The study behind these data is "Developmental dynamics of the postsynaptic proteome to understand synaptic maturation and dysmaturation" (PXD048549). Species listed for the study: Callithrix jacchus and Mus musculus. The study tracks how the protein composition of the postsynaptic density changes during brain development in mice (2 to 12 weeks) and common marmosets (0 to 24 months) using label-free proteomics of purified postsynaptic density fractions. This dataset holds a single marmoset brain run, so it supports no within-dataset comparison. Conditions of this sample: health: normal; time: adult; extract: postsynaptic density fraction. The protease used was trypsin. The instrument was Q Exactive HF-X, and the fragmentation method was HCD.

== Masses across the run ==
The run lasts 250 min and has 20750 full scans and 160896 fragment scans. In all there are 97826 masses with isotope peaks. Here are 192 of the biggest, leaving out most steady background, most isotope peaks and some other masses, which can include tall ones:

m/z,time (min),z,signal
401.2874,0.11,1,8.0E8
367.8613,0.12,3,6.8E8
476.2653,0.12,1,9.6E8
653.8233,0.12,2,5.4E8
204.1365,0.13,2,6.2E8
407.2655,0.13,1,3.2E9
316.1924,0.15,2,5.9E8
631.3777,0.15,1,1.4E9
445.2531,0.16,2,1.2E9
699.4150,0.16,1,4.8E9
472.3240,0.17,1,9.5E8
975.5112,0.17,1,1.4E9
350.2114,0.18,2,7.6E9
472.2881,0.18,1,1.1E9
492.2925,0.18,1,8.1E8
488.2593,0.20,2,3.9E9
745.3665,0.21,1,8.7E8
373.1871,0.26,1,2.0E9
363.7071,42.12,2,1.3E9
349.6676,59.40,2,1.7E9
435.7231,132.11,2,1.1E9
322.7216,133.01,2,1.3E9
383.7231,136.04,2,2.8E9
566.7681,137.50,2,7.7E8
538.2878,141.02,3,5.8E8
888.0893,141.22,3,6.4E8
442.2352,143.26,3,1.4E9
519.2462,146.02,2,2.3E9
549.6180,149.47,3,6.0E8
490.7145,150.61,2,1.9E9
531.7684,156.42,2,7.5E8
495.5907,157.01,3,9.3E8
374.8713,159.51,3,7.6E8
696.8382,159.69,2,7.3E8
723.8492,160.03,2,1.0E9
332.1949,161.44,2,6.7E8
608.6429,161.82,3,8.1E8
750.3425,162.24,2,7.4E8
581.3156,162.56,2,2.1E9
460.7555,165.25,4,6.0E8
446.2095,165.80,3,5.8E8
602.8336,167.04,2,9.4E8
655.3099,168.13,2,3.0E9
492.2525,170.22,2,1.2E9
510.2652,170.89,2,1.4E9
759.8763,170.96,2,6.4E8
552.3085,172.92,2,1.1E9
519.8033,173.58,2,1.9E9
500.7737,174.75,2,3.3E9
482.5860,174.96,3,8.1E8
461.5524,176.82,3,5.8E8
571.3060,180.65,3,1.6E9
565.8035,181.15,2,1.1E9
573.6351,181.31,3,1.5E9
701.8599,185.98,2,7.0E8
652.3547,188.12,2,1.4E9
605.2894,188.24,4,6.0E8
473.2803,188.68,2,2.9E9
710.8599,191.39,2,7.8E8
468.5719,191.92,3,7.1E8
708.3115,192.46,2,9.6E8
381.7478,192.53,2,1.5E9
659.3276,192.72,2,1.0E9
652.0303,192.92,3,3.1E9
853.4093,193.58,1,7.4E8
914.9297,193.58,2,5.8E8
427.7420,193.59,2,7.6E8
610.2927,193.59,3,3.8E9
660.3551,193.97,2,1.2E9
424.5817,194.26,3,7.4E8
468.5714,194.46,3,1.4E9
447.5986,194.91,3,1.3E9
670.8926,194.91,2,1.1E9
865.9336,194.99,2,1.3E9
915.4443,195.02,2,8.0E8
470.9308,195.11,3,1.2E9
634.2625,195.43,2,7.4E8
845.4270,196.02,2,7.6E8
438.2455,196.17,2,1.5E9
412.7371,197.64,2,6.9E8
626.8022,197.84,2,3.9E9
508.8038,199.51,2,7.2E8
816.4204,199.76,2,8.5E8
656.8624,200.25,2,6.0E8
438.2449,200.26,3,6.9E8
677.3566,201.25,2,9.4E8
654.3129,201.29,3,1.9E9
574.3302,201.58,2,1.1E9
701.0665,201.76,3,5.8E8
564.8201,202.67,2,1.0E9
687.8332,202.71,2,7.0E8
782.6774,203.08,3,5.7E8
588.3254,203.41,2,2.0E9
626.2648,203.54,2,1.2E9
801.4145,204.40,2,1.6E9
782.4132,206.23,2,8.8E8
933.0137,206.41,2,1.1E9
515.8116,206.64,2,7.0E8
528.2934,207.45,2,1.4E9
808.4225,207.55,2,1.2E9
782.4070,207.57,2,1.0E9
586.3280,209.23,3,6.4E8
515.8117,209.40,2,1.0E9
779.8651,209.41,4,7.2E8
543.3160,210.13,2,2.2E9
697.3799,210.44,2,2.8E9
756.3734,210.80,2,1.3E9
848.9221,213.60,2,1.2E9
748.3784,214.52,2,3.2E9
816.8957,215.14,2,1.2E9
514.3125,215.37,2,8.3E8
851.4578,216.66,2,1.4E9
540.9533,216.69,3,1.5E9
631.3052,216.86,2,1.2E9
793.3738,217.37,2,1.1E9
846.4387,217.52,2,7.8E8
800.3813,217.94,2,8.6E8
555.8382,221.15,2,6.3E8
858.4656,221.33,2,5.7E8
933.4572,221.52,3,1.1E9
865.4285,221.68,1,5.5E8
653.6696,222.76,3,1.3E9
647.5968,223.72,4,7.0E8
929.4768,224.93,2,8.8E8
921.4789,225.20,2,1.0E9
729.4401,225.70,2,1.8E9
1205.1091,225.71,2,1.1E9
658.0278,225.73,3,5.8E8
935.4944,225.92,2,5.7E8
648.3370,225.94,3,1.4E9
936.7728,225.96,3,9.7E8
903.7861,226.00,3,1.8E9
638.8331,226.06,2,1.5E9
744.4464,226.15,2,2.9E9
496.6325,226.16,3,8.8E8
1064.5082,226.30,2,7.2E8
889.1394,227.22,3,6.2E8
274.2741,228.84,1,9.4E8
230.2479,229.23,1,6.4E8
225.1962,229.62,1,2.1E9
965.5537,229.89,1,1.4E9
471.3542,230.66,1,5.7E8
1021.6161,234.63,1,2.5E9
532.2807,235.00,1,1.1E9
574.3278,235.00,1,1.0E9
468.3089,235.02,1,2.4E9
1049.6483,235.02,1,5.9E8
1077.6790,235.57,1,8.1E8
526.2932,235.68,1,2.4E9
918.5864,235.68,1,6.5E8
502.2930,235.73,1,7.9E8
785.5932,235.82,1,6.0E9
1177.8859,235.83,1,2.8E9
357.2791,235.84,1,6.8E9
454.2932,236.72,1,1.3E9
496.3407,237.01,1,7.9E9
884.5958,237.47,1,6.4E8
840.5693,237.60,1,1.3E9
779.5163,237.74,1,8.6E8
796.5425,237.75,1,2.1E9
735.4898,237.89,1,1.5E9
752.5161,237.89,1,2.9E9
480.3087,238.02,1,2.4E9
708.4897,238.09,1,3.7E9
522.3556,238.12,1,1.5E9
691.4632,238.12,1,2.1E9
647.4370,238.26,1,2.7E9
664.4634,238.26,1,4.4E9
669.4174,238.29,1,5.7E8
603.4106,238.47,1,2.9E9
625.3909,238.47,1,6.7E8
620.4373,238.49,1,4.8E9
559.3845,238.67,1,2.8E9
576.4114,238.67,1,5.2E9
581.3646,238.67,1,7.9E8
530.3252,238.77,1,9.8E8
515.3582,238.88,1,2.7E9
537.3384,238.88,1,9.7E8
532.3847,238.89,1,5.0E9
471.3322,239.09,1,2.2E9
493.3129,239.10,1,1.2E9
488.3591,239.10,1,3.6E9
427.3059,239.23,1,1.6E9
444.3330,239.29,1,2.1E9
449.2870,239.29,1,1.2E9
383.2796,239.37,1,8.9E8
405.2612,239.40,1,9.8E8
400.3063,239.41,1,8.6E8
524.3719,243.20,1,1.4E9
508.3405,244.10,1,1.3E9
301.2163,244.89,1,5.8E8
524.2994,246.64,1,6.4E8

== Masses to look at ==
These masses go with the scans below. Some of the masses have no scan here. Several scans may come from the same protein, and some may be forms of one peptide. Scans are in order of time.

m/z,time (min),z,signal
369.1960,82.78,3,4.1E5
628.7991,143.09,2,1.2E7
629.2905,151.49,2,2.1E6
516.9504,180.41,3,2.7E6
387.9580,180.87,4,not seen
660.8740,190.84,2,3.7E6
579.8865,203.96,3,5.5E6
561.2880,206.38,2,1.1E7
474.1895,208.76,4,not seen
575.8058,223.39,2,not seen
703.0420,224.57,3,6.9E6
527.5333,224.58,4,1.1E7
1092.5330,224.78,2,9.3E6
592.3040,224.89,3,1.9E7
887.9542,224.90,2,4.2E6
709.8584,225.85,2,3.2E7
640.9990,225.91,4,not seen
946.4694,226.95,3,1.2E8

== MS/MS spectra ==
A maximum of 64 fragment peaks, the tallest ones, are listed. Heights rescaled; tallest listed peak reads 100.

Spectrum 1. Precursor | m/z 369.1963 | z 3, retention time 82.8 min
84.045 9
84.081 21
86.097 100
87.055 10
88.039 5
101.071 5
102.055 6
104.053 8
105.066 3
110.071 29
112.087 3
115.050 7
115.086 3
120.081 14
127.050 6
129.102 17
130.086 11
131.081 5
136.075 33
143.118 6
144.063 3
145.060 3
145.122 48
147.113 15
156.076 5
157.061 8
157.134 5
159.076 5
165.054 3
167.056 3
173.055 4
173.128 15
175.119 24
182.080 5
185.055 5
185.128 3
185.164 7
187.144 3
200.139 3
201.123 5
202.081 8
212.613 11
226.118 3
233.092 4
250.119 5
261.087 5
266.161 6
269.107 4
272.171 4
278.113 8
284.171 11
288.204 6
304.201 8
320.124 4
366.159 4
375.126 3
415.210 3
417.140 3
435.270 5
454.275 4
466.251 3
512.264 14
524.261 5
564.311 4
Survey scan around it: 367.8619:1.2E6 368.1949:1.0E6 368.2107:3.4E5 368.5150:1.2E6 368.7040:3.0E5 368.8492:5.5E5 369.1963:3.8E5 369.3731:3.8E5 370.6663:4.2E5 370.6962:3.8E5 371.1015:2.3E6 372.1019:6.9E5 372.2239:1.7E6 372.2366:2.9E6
Peak annotations:
y1	175.119
y2	272.171
y5++	284.171
y8++	466.251
b2-H2O	157.061
Imm-L/I	86.097
Imm-N	87.055
Imm-H	110.071
Imm-R-NH3	112.087
Peptide candidates: {"SSNHLPPTPR": "90%"}
Protein: Caskin-1 (Caskin1, Q6P9K8, Mus musculus)

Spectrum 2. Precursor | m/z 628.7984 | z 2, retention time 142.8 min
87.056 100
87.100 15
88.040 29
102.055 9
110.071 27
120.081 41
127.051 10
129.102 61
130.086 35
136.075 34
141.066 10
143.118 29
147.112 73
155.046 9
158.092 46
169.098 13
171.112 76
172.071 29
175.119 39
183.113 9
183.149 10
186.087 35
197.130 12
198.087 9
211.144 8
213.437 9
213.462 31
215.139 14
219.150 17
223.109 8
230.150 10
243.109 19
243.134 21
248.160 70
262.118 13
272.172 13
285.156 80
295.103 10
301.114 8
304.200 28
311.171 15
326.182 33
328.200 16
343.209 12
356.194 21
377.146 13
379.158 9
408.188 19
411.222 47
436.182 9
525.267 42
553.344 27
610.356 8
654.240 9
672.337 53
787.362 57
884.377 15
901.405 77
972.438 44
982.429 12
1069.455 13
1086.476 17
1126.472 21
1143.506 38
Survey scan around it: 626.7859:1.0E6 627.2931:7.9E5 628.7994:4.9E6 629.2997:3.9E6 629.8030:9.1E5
Peak annotations:
y1	147.112
y2	248.160
y3	411.222
y4	525.267
y5	672.337
y6	787.362
y7	901.405
y8	972.438
y9	1086.476
y10	1143.506
b2	171.112
b3	285.156
b4	356.194
y1-H2O	129.102
y1-NH3	130.086
y2-H2O	230.150
y7-NH3	884.377
y9-NH3	1069.455
y10-NH3	1126.472
a2	143.118
a4	328.200
int. NA-CO	158.092
int. GN	172.071
int. NA	186.087
int. GNA	243.109
int. FN	262.118
int. AND	301.114
int. NDF	377.146
int. NYT	379.158
Imm-N	87.056
Imm-D	88.040
Imm-F	120.081
Imm-Y	136.075
Peptide candidates: {"LGNANDFNYTK": "99%"}
Protein: Unconventional myosin-Va (MYO5A, F6ZG17)

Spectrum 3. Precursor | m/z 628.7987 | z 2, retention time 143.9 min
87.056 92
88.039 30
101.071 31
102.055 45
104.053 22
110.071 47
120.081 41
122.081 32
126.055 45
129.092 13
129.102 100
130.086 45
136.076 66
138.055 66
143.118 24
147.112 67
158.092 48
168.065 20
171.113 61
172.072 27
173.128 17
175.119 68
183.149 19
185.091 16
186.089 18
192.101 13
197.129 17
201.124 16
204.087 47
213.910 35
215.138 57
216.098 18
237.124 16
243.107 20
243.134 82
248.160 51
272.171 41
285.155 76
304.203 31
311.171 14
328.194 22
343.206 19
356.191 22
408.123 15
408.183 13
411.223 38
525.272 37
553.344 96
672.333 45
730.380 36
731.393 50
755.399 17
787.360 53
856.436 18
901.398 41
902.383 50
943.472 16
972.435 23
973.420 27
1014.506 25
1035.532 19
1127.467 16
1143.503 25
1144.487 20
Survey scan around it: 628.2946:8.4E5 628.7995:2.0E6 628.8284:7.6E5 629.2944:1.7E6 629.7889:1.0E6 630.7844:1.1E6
Same precursor as scan 2. The peaks in common include scan 2's y1, y2, y3, y5, y6, y7, y8 and y10.
Peak annotations:
y1	147.112
y2	248.160
y3	411.223
y5	672.333
y6	787.360
y7	901.398
y8	972.435
y10	1143.503
b2	171.113
b3	285.155
b4	356.191
y1-H2O	129.102
y1-NH3	130.086
a2	143.118
a4	328.194
int. GNA	243.107
Imm-N	87.056
Imm-D	88.039
Imm-F	120.081
Imm-Y	136.076
Peptide candidates: {"LGNANDFNYTK": "99%"}
Protein: Unconventional myosin-Va (MYO5A, F6ZG17)

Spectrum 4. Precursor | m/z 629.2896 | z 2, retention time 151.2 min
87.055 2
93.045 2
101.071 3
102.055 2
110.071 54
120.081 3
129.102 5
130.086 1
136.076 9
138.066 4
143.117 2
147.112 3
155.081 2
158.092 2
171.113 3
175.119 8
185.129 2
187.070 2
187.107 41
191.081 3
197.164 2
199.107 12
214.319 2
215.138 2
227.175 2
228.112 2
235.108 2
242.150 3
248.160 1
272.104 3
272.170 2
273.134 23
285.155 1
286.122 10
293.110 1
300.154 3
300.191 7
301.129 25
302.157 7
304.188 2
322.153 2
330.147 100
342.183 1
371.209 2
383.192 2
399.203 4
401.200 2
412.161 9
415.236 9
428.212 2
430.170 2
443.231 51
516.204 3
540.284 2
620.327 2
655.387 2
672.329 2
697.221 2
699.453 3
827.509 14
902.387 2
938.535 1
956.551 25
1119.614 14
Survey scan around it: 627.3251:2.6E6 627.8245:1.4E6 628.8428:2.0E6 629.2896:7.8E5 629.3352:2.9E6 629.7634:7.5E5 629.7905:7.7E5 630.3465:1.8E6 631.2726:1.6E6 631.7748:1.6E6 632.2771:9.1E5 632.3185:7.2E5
Relative to scan 3, the neutral mass is about 0.98 Da heavier. Shared peaks include that scan's b2, b3, y1, y2 and y5. Shifted by that mass: that scan's y7 to 902.387.
Peak annotations:
y1	147.112
y2	248.160
y5	672.329
y7	902.387
b2	171.113
b3	285.155
y1-H2O	129.102
y1-NH3	130.086
a2	143.117
Imm-N	87.055
Imm-F	120.081
Imm-Y	136.076
Peptide candidates: {"LGNAN[Deamidated]DFNYTK": "70%"}
Protein: Unconventional myosin-Va (MYO5A, F6ZG17), if the peptide is right

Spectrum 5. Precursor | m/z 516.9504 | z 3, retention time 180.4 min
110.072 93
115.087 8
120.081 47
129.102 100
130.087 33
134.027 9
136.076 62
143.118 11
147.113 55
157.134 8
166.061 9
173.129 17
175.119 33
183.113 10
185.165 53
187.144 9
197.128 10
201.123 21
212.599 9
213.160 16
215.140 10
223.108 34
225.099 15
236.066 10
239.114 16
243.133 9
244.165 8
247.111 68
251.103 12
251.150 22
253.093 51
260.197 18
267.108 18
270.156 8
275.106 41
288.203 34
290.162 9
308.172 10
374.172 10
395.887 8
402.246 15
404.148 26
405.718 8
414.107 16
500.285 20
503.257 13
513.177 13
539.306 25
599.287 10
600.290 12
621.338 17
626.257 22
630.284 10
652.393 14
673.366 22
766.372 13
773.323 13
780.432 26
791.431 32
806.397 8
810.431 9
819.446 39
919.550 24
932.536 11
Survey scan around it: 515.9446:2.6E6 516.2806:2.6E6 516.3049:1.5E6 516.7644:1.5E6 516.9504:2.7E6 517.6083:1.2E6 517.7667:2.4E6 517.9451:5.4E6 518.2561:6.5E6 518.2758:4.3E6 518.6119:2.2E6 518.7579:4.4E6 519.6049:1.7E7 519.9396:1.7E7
Peak annotations:
y1	175.119
y2	288.203
y3	402.246
y4	539.306
y4++	270.156
y5	652.393
y8	919.550
y10+++	395.887
b2	251.103
b5	630.284
a2	223.108
Imm-H	110.072
Imm-Y	136.076
Peptide candidates: {"SYLHEPAVLHNLR": "99%"}
Protein: Unconventional myosin-Va (MYO5A, F6ZG17)

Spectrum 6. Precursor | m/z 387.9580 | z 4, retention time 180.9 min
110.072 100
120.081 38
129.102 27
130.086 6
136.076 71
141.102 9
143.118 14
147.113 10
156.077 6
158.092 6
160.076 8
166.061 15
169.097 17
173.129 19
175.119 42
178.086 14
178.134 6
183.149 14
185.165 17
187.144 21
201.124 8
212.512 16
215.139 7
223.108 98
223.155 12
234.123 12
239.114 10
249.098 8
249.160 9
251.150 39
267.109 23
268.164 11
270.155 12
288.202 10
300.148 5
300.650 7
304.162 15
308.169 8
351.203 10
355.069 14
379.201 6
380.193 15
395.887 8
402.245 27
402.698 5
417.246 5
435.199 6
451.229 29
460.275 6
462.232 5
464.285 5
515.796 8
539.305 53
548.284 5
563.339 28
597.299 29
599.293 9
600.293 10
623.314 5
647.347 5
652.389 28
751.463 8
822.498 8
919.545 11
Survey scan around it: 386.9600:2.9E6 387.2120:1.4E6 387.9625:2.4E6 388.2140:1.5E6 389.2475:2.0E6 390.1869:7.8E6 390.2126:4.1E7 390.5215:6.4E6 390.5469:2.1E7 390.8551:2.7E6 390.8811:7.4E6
Same neutral mass as scan 5, at another charge and at about the same time. The peaks in common include that scan's y1, y2, y3, y4, y4++, y5, y8 and y10+++.
Peak annotations:
y1	175.119
y2	288.202
y3	402.245
y4	539.305
y4++	270.155
y5	652.389
y6	751.463
y7	822.498
y8	919.545
y8++	460.275
y10+++	395.887
y1-NH3	158.092
y9-H2O++	515.796
a2	223.108
int. PA-CO	141.102
int. PA	169.097
int. LH-CO	223.155
int. HE-CO	239.114
int. HE-H2O	249.098
int. LH	251.150
int. HE	267.109
int. PAV	268.164
int. LHE	380.193
int. HEPA	435.199
Imm-H	110.072
Imm-Y	136.076
Peptide candidates: {"SYLHEPAVLHNLR": "90%"}
Protein: Unconventional myosin-Va (MYO5A, F6ZG17)

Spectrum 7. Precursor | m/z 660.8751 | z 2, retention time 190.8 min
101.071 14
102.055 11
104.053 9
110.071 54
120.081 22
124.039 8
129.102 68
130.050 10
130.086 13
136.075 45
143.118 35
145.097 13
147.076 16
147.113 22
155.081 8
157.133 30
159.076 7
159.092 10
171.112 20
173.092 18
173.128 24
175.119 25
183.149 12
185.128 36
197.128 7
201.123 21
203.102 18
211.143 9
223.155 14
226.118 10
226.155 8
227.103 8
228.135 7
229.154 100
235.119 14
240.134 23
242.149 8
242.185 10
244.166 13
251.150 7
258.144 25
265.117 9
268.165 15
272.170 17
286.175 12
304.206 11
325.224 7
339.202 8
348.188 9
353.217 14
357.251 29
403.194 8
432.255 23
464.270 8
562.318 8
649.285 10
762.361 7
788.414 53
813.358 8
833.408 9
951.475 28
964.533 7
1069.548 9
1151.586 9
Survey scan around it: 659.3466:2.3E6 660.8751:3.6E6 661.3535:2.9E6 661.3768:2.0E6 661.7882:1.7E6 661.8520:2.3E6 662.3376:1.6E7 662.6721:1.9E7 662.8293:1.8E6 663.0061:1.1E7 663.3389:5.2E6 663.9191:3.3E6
Peak annotations:
y2	229.154
y3	357.251
y8	964.533
b2	185.128
b3	286.175
y2-H2O	211.143
b3-H2O	268.165
b4-H2O	339.202
b8-H2O	833.408
a2	157.133
Imm-E	102.055
Imm-Y	136.075
Peptide candidates: {"LATATETYIKPI": "99%"}
Protein: Unconventional myosin-Va (MYO5A, F6ZG17)

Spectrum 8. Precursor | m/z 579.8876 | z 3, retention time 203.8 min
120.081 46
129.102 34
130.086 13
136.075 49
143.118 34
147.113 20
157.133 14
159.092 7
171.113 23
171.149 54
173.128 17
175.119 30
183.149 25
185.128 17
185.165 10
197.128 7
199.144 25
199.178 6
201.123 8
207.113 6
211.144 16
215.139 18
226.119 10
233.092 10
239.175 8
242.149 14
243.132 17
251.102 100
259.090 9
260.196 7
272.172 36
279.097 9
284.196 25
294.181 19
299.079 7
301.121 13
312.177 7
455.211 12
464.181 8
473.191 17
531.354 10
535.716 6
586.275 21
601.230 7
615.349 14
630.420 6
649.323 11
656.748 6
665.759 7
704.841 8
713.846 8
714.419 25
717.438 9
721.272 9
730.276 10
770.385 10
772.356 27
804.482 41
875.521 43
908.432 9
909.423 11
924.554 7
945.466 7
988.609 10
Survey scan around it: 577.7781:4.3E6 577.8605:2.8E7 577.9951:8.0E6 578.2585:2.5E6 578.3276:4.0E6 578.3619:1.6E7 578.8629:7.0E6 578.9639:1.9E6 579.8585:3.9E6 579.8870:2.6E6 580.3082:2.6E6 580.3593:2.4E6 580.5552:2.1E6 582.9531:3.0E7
Peak annotations:
y1	175.119
y2	312.177
y3	473.191
y4	586.275
y5	772.356
y6++	455.211
y7++	535.716
y9++	665.759
y10++	730.276
b2	279.097
y9-H2O++	656.748
y10-H2O++	721.272
a2	251.102
Imm-Y	136.075
Imm-W	159.092
Peptide candidates: {"DYEEMC[Carboxymethyl]HWLC[Carboxymethyl]HR": "99%"}
Protein: Unconventional myosin-Va (MYO5A, F6ZG17)

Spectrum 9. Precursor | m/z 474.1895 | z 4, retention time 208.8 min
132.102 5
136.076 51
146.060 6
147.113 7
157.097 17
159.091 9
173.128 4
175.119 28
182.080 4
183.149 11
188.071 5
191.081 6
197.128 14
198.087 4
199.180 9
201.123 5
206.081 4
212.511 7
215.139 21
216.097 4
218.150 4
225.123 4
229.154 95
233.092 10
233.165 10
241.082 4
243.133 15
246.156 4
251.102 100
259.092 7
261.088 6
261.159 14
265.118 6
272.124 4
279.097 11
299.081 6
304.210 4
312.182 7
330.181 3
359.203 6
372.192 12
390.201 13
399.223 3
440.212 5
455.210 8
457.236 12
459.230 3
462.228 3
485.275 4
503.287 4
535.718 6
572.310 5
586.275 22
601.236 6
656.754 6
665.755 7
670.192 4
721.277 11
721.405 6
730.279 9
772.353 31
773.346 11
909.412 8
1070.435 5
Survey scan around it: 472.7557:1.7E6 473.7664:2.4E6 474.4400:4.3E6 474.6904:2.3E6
Compared with scan 8, the neutral mass is about 156.09 Da heavier. Recurring here: that scan's y1, y4, y5, y6++, y7++, y9++ and y10++.
Peak annotations:
y1	175.119
y4	586.275
y5	772.353
y6	909.412
y6++	455.210
y7	1070.435
y7++	535.718
y8++	601.236
y9++	665.755
y10++	730.279
b2	157.097
b3	272.124
y9-H2O++	656.754
y10-H2O++	721.277
Imm-Y	136.076
Imm-W	159.091
Peptide candidates: {"GVDYEEMC[Carboxymethyl]HWLC[Carboxymethyl]HR": "99%"}
Protein: Unconventional myosin-Va (MYO5A, F6ZG17)

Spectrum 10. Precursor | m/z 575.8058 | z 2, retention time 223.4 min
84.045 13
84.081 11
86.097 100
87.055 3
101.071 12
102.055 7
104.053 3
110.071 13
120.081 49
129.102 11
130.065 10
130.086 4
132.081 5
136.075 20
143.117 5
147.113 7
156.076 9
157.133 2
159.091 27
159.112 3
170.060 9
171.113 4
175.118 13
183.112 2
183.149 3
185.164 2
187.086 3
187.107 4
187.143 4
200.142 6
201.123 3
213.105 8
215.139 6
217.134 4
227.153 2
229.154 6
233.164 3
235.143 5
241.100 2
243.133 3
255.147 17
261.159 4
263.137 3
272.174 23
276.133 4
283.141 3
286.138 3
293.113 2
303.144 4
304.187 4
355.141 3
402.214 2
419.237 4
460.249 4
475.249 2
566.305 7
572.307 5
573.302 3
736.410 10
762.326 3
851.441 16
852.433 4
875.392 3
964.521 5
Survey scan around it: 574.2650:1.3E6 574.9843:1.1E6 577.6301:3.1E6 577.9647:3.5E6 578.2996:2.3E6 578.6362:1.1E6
Peak annotations:
y1	175.118
y2	272.174
y3	419.237
y4	566.305
y6	736.410
y7	851.441
y8	964.521
y2-NH3	255.147
y3-NH3	402.214
int. GL-CO	143.117
int. GL	171.113
int. LF-CO	233.164
int. LF	261.159
int. LDG	286.138
Imm-L/I	86.097
Imm-F	120.081
Imm-W	159.091
Peptide candidates: {"WLDGLFFPR": "99%"}
Protein: Mitogen-activated protein kinase kinase kinase (MAP3K10, U3EEQ2)

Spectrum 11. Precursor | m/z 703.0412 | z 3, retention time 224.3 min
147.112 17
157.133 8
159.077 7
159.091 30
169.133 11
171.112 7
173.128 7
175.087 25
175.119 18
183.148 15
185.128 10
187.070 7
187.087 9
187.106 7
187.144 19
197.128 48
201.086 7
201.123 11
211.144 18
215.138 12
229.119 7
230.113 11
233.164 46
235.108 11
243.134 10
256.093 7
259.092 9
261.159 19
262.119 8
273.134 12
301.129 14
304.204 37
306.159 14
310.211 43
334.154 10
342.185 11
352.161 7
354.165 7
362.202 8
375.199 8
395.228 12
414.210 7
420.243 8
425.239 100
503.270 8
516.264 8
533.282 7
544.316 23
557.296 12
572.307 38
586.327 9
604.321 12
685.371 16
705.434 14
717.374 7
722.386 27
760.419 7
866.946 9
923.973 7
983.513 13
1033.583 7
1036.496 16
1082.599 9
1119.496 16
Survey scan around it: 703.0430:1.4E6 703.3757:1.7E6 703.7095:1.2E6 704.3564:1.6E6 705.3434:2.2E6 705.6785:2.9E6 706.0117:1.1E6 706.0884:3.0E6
Peak annotations:
y1	147.112
y4	420.243
y5	557.296
y9	983.513
y10	1082.599
y13++	717.374
y15++	866.946
y16++	923.973
b2	261.159
b3	375.199
y7-H2O++	362.202
y10-NH3++	533.282
a2	233.164
Imm-W	159.091
Peptide candidates: {"LFNWIVDHVNQALHSSVK": "90%"}
Protein: Unconventional myosin-Va (MYO5A, F6ZG17)

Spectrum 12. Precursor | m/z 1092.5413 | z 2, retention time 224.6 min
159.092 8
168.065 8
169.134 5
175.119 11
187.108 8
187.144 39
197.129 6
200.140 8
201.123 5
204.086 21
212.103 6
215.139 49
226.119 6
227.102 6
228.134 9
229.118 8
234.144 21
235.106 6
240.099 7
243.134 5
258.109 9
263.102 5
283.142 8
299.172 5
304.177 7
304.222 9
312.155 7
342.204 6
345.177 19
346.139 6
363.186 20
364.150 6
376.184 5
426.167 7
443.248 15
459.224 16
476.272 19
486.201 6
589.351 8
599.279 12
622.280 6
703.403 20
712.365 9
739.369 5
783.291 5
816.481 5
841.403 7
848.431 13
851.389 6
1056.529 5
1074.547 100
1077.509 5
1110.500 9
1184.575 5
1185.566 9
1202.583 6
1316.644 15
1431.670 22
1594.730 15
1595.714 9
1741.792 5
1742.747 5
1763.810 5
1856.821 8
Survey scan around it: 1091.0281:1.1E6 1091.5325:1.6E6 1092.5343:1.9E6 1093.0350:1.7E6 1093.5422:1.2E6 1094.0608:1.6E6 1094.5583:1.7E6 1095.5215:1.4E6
Peak annotations:
y2	234.144
y3	363.186
y4	476.272
y5	589.351
y6	703.403
y7	816.481
y9	1074.547
y11	1316.644
y12	1431.670
y13	1594.730
y14	1741.792
y15	1856.821
b2	215.139
b4	443.248
b9	1110.500
b13	1595.714
y3-H2O	345.177
y9-H2O	1056.529
y10-H2O	1184.575
y10-NH3	1185.566
b2-H2O	197.129
a2	187.144
int. IN-CO	200.140
int. ID-CO	201.123
int. QP	226.119
int. IN	228.134
int. ID	229.118
int. DF-CO	235.106
int. IE	243.134
int. DF	263.102
int. IDF	376.184
int. DFY	426.167
int. PC[Carboxymethyl]IN	486.201
int. PC[Carboxymethyl]INL	599.279
int. PC[Carboxymethyl]INLI	712.365
Peptide candidates: {"TLIDFYDNQPC[Carboxymethyl]INLIESK": "90%"}
Protein: Unconventional myosin-Va (MYO5A, F6ZG17)

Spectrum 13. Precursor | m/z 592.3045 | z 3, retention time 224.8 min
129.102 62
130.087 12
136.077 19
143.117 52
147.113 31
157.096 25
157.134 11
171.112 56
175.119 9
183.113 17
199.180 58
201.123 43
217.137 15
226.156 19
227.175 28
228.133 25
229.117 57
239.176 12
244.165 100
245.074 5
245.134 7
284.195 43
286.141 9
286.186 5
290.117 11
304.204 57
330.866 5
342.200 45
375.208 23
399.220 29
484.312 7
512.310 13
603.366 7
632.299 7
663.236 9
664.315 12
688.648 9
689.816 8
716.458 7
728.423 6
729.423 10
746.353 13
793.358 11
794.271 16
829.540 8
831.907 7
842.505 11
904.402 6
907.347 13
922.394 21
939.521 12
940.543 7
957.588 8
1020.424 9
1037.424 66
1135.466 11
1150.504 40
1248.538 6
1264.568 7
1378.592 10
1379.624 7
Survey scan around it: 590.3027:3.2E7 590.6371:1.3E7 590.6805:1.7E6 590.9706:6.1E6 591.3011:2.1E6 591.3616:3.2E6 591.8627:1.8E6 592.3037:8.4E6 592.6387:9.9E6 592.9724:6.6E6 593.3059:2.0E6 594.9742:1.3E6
Peak annotations:
y1	147.113
y2	244.165
y3	375.208
y5	664.315
y6	793.358
y7	922.394
y8	1037.424
y9	1150.504
y10++	632.299
y11++	689.816
y12++	746.353
b2	171.112
b3	284.195
b5	512.310
y1-H2O	129.102
y1-NH3	130.087
y2-H2O	226.156
y7-H2O	904.402
a2	143.117
a5	484.312
int. IL-CO	199.180
int. LD-CO	201.123
int. IL	227.175
int. LD	229.117
int. DE	245.074
int. C[Carboxymethyl]K	290.117
int. ILD	342.200
int. GILD	399.220
Peptide candidates: {"LGILDLLDEEC[Carboxymethyl]KMPK": "99%"}
Protein: Unconventional myosin-Va (MYO5A, F6ZG17)

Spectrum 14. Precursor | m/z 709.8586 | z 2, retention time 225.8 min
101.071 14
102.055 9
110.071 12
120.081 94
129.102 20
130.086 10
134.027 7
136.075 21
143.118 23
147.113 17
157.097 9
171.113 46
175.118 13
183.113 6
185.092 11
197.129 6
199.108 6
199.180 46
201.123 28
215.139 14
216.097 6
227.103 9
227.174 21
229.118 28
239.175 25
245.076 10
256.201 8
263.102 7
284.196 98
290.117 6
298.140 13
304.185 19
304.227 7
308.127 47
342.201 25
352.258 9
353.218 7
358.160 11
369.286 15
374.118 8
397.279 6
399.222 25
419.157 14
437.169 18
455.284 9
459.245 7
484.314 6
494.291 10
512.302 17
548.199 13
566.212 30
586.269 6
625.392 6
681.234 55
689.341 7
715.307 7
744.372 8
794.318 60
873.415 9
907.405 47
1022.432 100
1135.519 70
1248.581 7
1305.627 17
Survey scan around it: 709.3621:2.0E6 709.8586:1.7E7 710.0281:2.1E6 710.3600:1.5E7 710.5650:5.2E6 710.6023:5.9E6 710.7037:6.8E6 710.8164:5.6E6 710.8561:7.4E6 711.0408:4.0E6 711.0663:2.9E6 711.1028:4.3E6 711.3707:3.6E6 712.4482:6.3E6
Compared with scan 13, the neutral mass is about 356.19 Da lighter. Shared peaks include that scan's b2, b3, b5 and y1. Shifted by that mass: scan 13's y5 to 308.127 (y2 here), y6 to 437.169 (y3 here), y7 to 566.212 (y4 here), y8 to 681.234 (y5 here), y9 to 794.318 (y6 here).
Peak annotations:
y1	147.113
y2	308.127
y3	437.169
y4	566.212
y5	681.234
y6	794.318
y7	907.405
y8	1022.432
y9	1135.519
y11	1305.627
b2	171.113
b3	284.196
b4	397.279
b5	512.302
b6	625.392
y1-H2O	129.102
y1-NH3	130.086
y2-H2O	290.117
y3-H2O	419.157
y4-H2O	548.199
b5-H2O	494.291
a2	143.118
a3	256.201
a4	369.286
a5	484.314
int. IL-CO	199.180
int. LD-CO	201.123
int. IL	227.174
int. LD	229.118
int. DE	245.076
int. ILD	342.201
int. LDE	358.160
int. DEE	374.118
int. GILD	399.222
int. ILDL	455.284
Imm-E	102.055
Peptide candidates: {"LGILDLLDEEC[Carboxymethyl]K": "99%"}
Protein: Unconventional myosin-Va (MYO5A, F6ZG17) (or a close relative)

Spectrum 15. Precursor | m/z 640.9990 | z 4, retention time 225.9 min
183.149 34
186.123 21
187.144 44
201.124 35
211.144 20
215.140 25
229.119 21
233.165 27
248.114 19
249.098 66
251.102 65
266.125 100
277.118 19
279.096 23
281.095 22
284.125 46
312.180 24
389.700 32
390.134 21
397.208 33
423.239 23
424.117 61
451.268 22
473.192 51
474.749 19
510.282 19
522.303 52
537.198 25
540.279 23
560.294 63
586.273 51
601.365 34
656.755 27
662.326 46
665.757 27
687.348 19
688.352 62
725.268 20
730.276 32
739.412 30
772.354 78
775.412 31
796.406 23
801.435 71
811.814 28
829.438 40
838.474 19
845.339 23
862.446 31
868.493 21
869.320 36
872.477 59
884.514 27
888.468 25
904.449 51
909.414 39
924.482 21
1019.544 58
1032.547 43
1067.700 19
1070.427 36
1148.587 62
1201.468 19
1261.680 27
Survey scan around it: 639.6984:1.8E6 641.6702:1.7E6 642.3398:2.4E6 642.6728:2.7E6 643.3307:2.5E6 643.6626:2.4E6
Against scan 9, the neutral mass is about 667.24 Da heavier. The peaks in common include scan 9's y4, y5, y6, y7, y9++ and y10++. Moved by the same mass, divided by the ion's charge: scan 9's y7++ to 869.320 (y12++ here).
Peak annotations:
y2	312.180
y3	473.192
y4	586.273
y5	772.354
y6	909.414
y7	1070.427
y8	1201.468
y9++	665.757
y10++	730.276
y11++	811.814
y12++	869.320
b3	424.117
b4	537.198
b6	725.268
y9-H2O++	656.755
a2	281.095
int. C[Carboxymethyl]DL	390.134
Peptide candidates: {"FC[Carboxymethyl]DLMGVDYEEMC[Carboxymethyl]HWLC[Carboxymethyl]HR": "99%"}
Protein: Unconventional myosin-Va (MYO5A, F6ZG17)

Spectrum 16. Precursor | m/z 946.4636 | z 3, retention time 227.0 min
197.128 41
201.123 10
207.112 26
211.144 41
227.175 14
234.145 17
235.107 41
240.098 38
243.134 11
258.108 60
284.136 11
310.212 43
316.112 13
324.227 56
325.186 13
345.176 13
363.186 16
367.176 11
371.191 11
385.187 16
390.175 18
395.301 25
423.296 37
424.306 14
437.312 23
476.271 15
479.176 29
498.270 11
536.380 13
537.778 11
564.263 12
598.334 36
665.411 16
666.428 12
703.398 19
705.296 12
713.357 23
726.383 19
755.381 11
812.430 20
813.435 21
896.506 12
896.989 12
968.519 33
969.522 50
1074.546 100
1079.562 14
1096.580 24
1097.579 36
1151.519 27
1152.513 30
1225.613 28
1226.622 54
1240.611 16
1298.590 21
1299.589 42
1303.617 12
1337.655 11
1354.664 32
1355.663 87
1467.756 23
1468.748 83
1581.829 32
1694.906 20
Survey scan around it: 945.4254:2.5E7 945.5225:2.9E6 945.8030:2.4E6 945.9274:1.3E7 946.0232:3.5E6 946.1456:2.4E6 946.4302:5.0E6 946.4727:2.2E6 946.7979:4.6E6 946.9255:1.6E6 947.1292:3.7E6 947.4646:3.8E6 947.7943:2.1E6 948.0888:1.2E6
Against scan 12, the neutral mass is about 653.30 Da heavier. The peaks in common include that scan's y2, y3, y4, y6 and y9.
Peak annotations:
y2	234.145
y3	363.186
y4	476.271
y6	703.398
y9	1074.546
y9++	537.778
y22++	1354.664
b2	258.108
b3	371.191
b6	755.381
b9	1096.580
y3-H2O	345.176
b2-H2O	240.098
b10-H2O	1225.613
b10-NH3	1226.622
int. PWT-H2O	367.176
int. PWT	385.187
int. IPWT	498.270
int. PWTLID	726.383
Peptide candidates: {"EQIPWTLIDFYDNQPC[Carboxymethyl]INLIESK": "90%"}
Protein: Unconventional myosin-Va (MYO5A, F6ZG17)

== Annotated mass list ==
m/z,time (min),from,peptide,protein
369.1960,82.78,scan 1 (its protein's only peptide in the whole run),SSNHLPPTPR,Caskin1 (rests on one peptide)
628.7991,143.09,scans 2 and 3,LGNANDFNYTK,MYO5A
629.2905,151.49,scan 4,LGNAN[Deamidated]DFNYTK (uncertain),"MYO5A, if the peptide is right"
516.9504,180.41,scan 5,SYLHEPAVLHNLR,MYO5A
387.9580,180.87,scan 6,SYLHEPAVLHNLR,MYO5A
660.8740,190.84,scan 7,LATATETYIKPI,MYO5A
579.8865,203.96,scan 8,DYEEMC[Carboxymethyl]HWLC[Carboxymethyl]HR,MYO5A
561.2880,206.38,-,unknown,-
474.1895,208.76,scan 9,GVDYEEMC[Carboxymethyl]HWLC[Carboxymethyl]HR,MYO5A
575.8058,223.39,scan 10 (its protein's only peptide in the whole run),WLDGLFFPR,MAP3K10 (rests on one peptide)
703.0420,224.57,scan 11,LFNWIVDHVNQALHSSVK,MYO5A
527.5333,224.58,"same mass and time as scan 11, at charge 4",LFNWIVDHVNQALHSSVK,MYO5A
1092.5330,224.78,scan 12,TLIDFYDNQPC[Carboxymethyl]INLIESK,MYO5A
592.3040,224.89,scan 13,LGILDLLDEEC[Carboxymethyl]KMPK,MYO5A
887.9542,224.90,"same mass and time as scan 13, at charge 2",LGILDLLDEEC[Carboxymethyl]KMPK,MYO5A
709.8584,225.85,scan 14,LGILDLLDEEC[Carboxymethyl]K,MYO5A (or a close relative)
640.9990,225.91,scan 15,FC[Carboxymethyl]DLMGVDYEEMC[Carboxymethyl]HWLC[Carboxymethyl]HR,MYO5A
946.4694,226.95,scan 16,EQIPWTLIDFYDNQPC[Carboxymethyl]INLIESK,MYO5A

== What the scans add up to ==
- Scans 2, 3, 5, 6, 7, 8, 9, 11, 12, 13, 14, 15 and 16: 11 peptides of Unconventional myosin-Va (MYO5A, F6ZG17). These scans cover residues 78-90, 279-289, 360-378, 380-391, 411-428 and 480-517 of its 1855 residues. 1 of the peptides could also come from a close relative. Scan 4 may belong here too.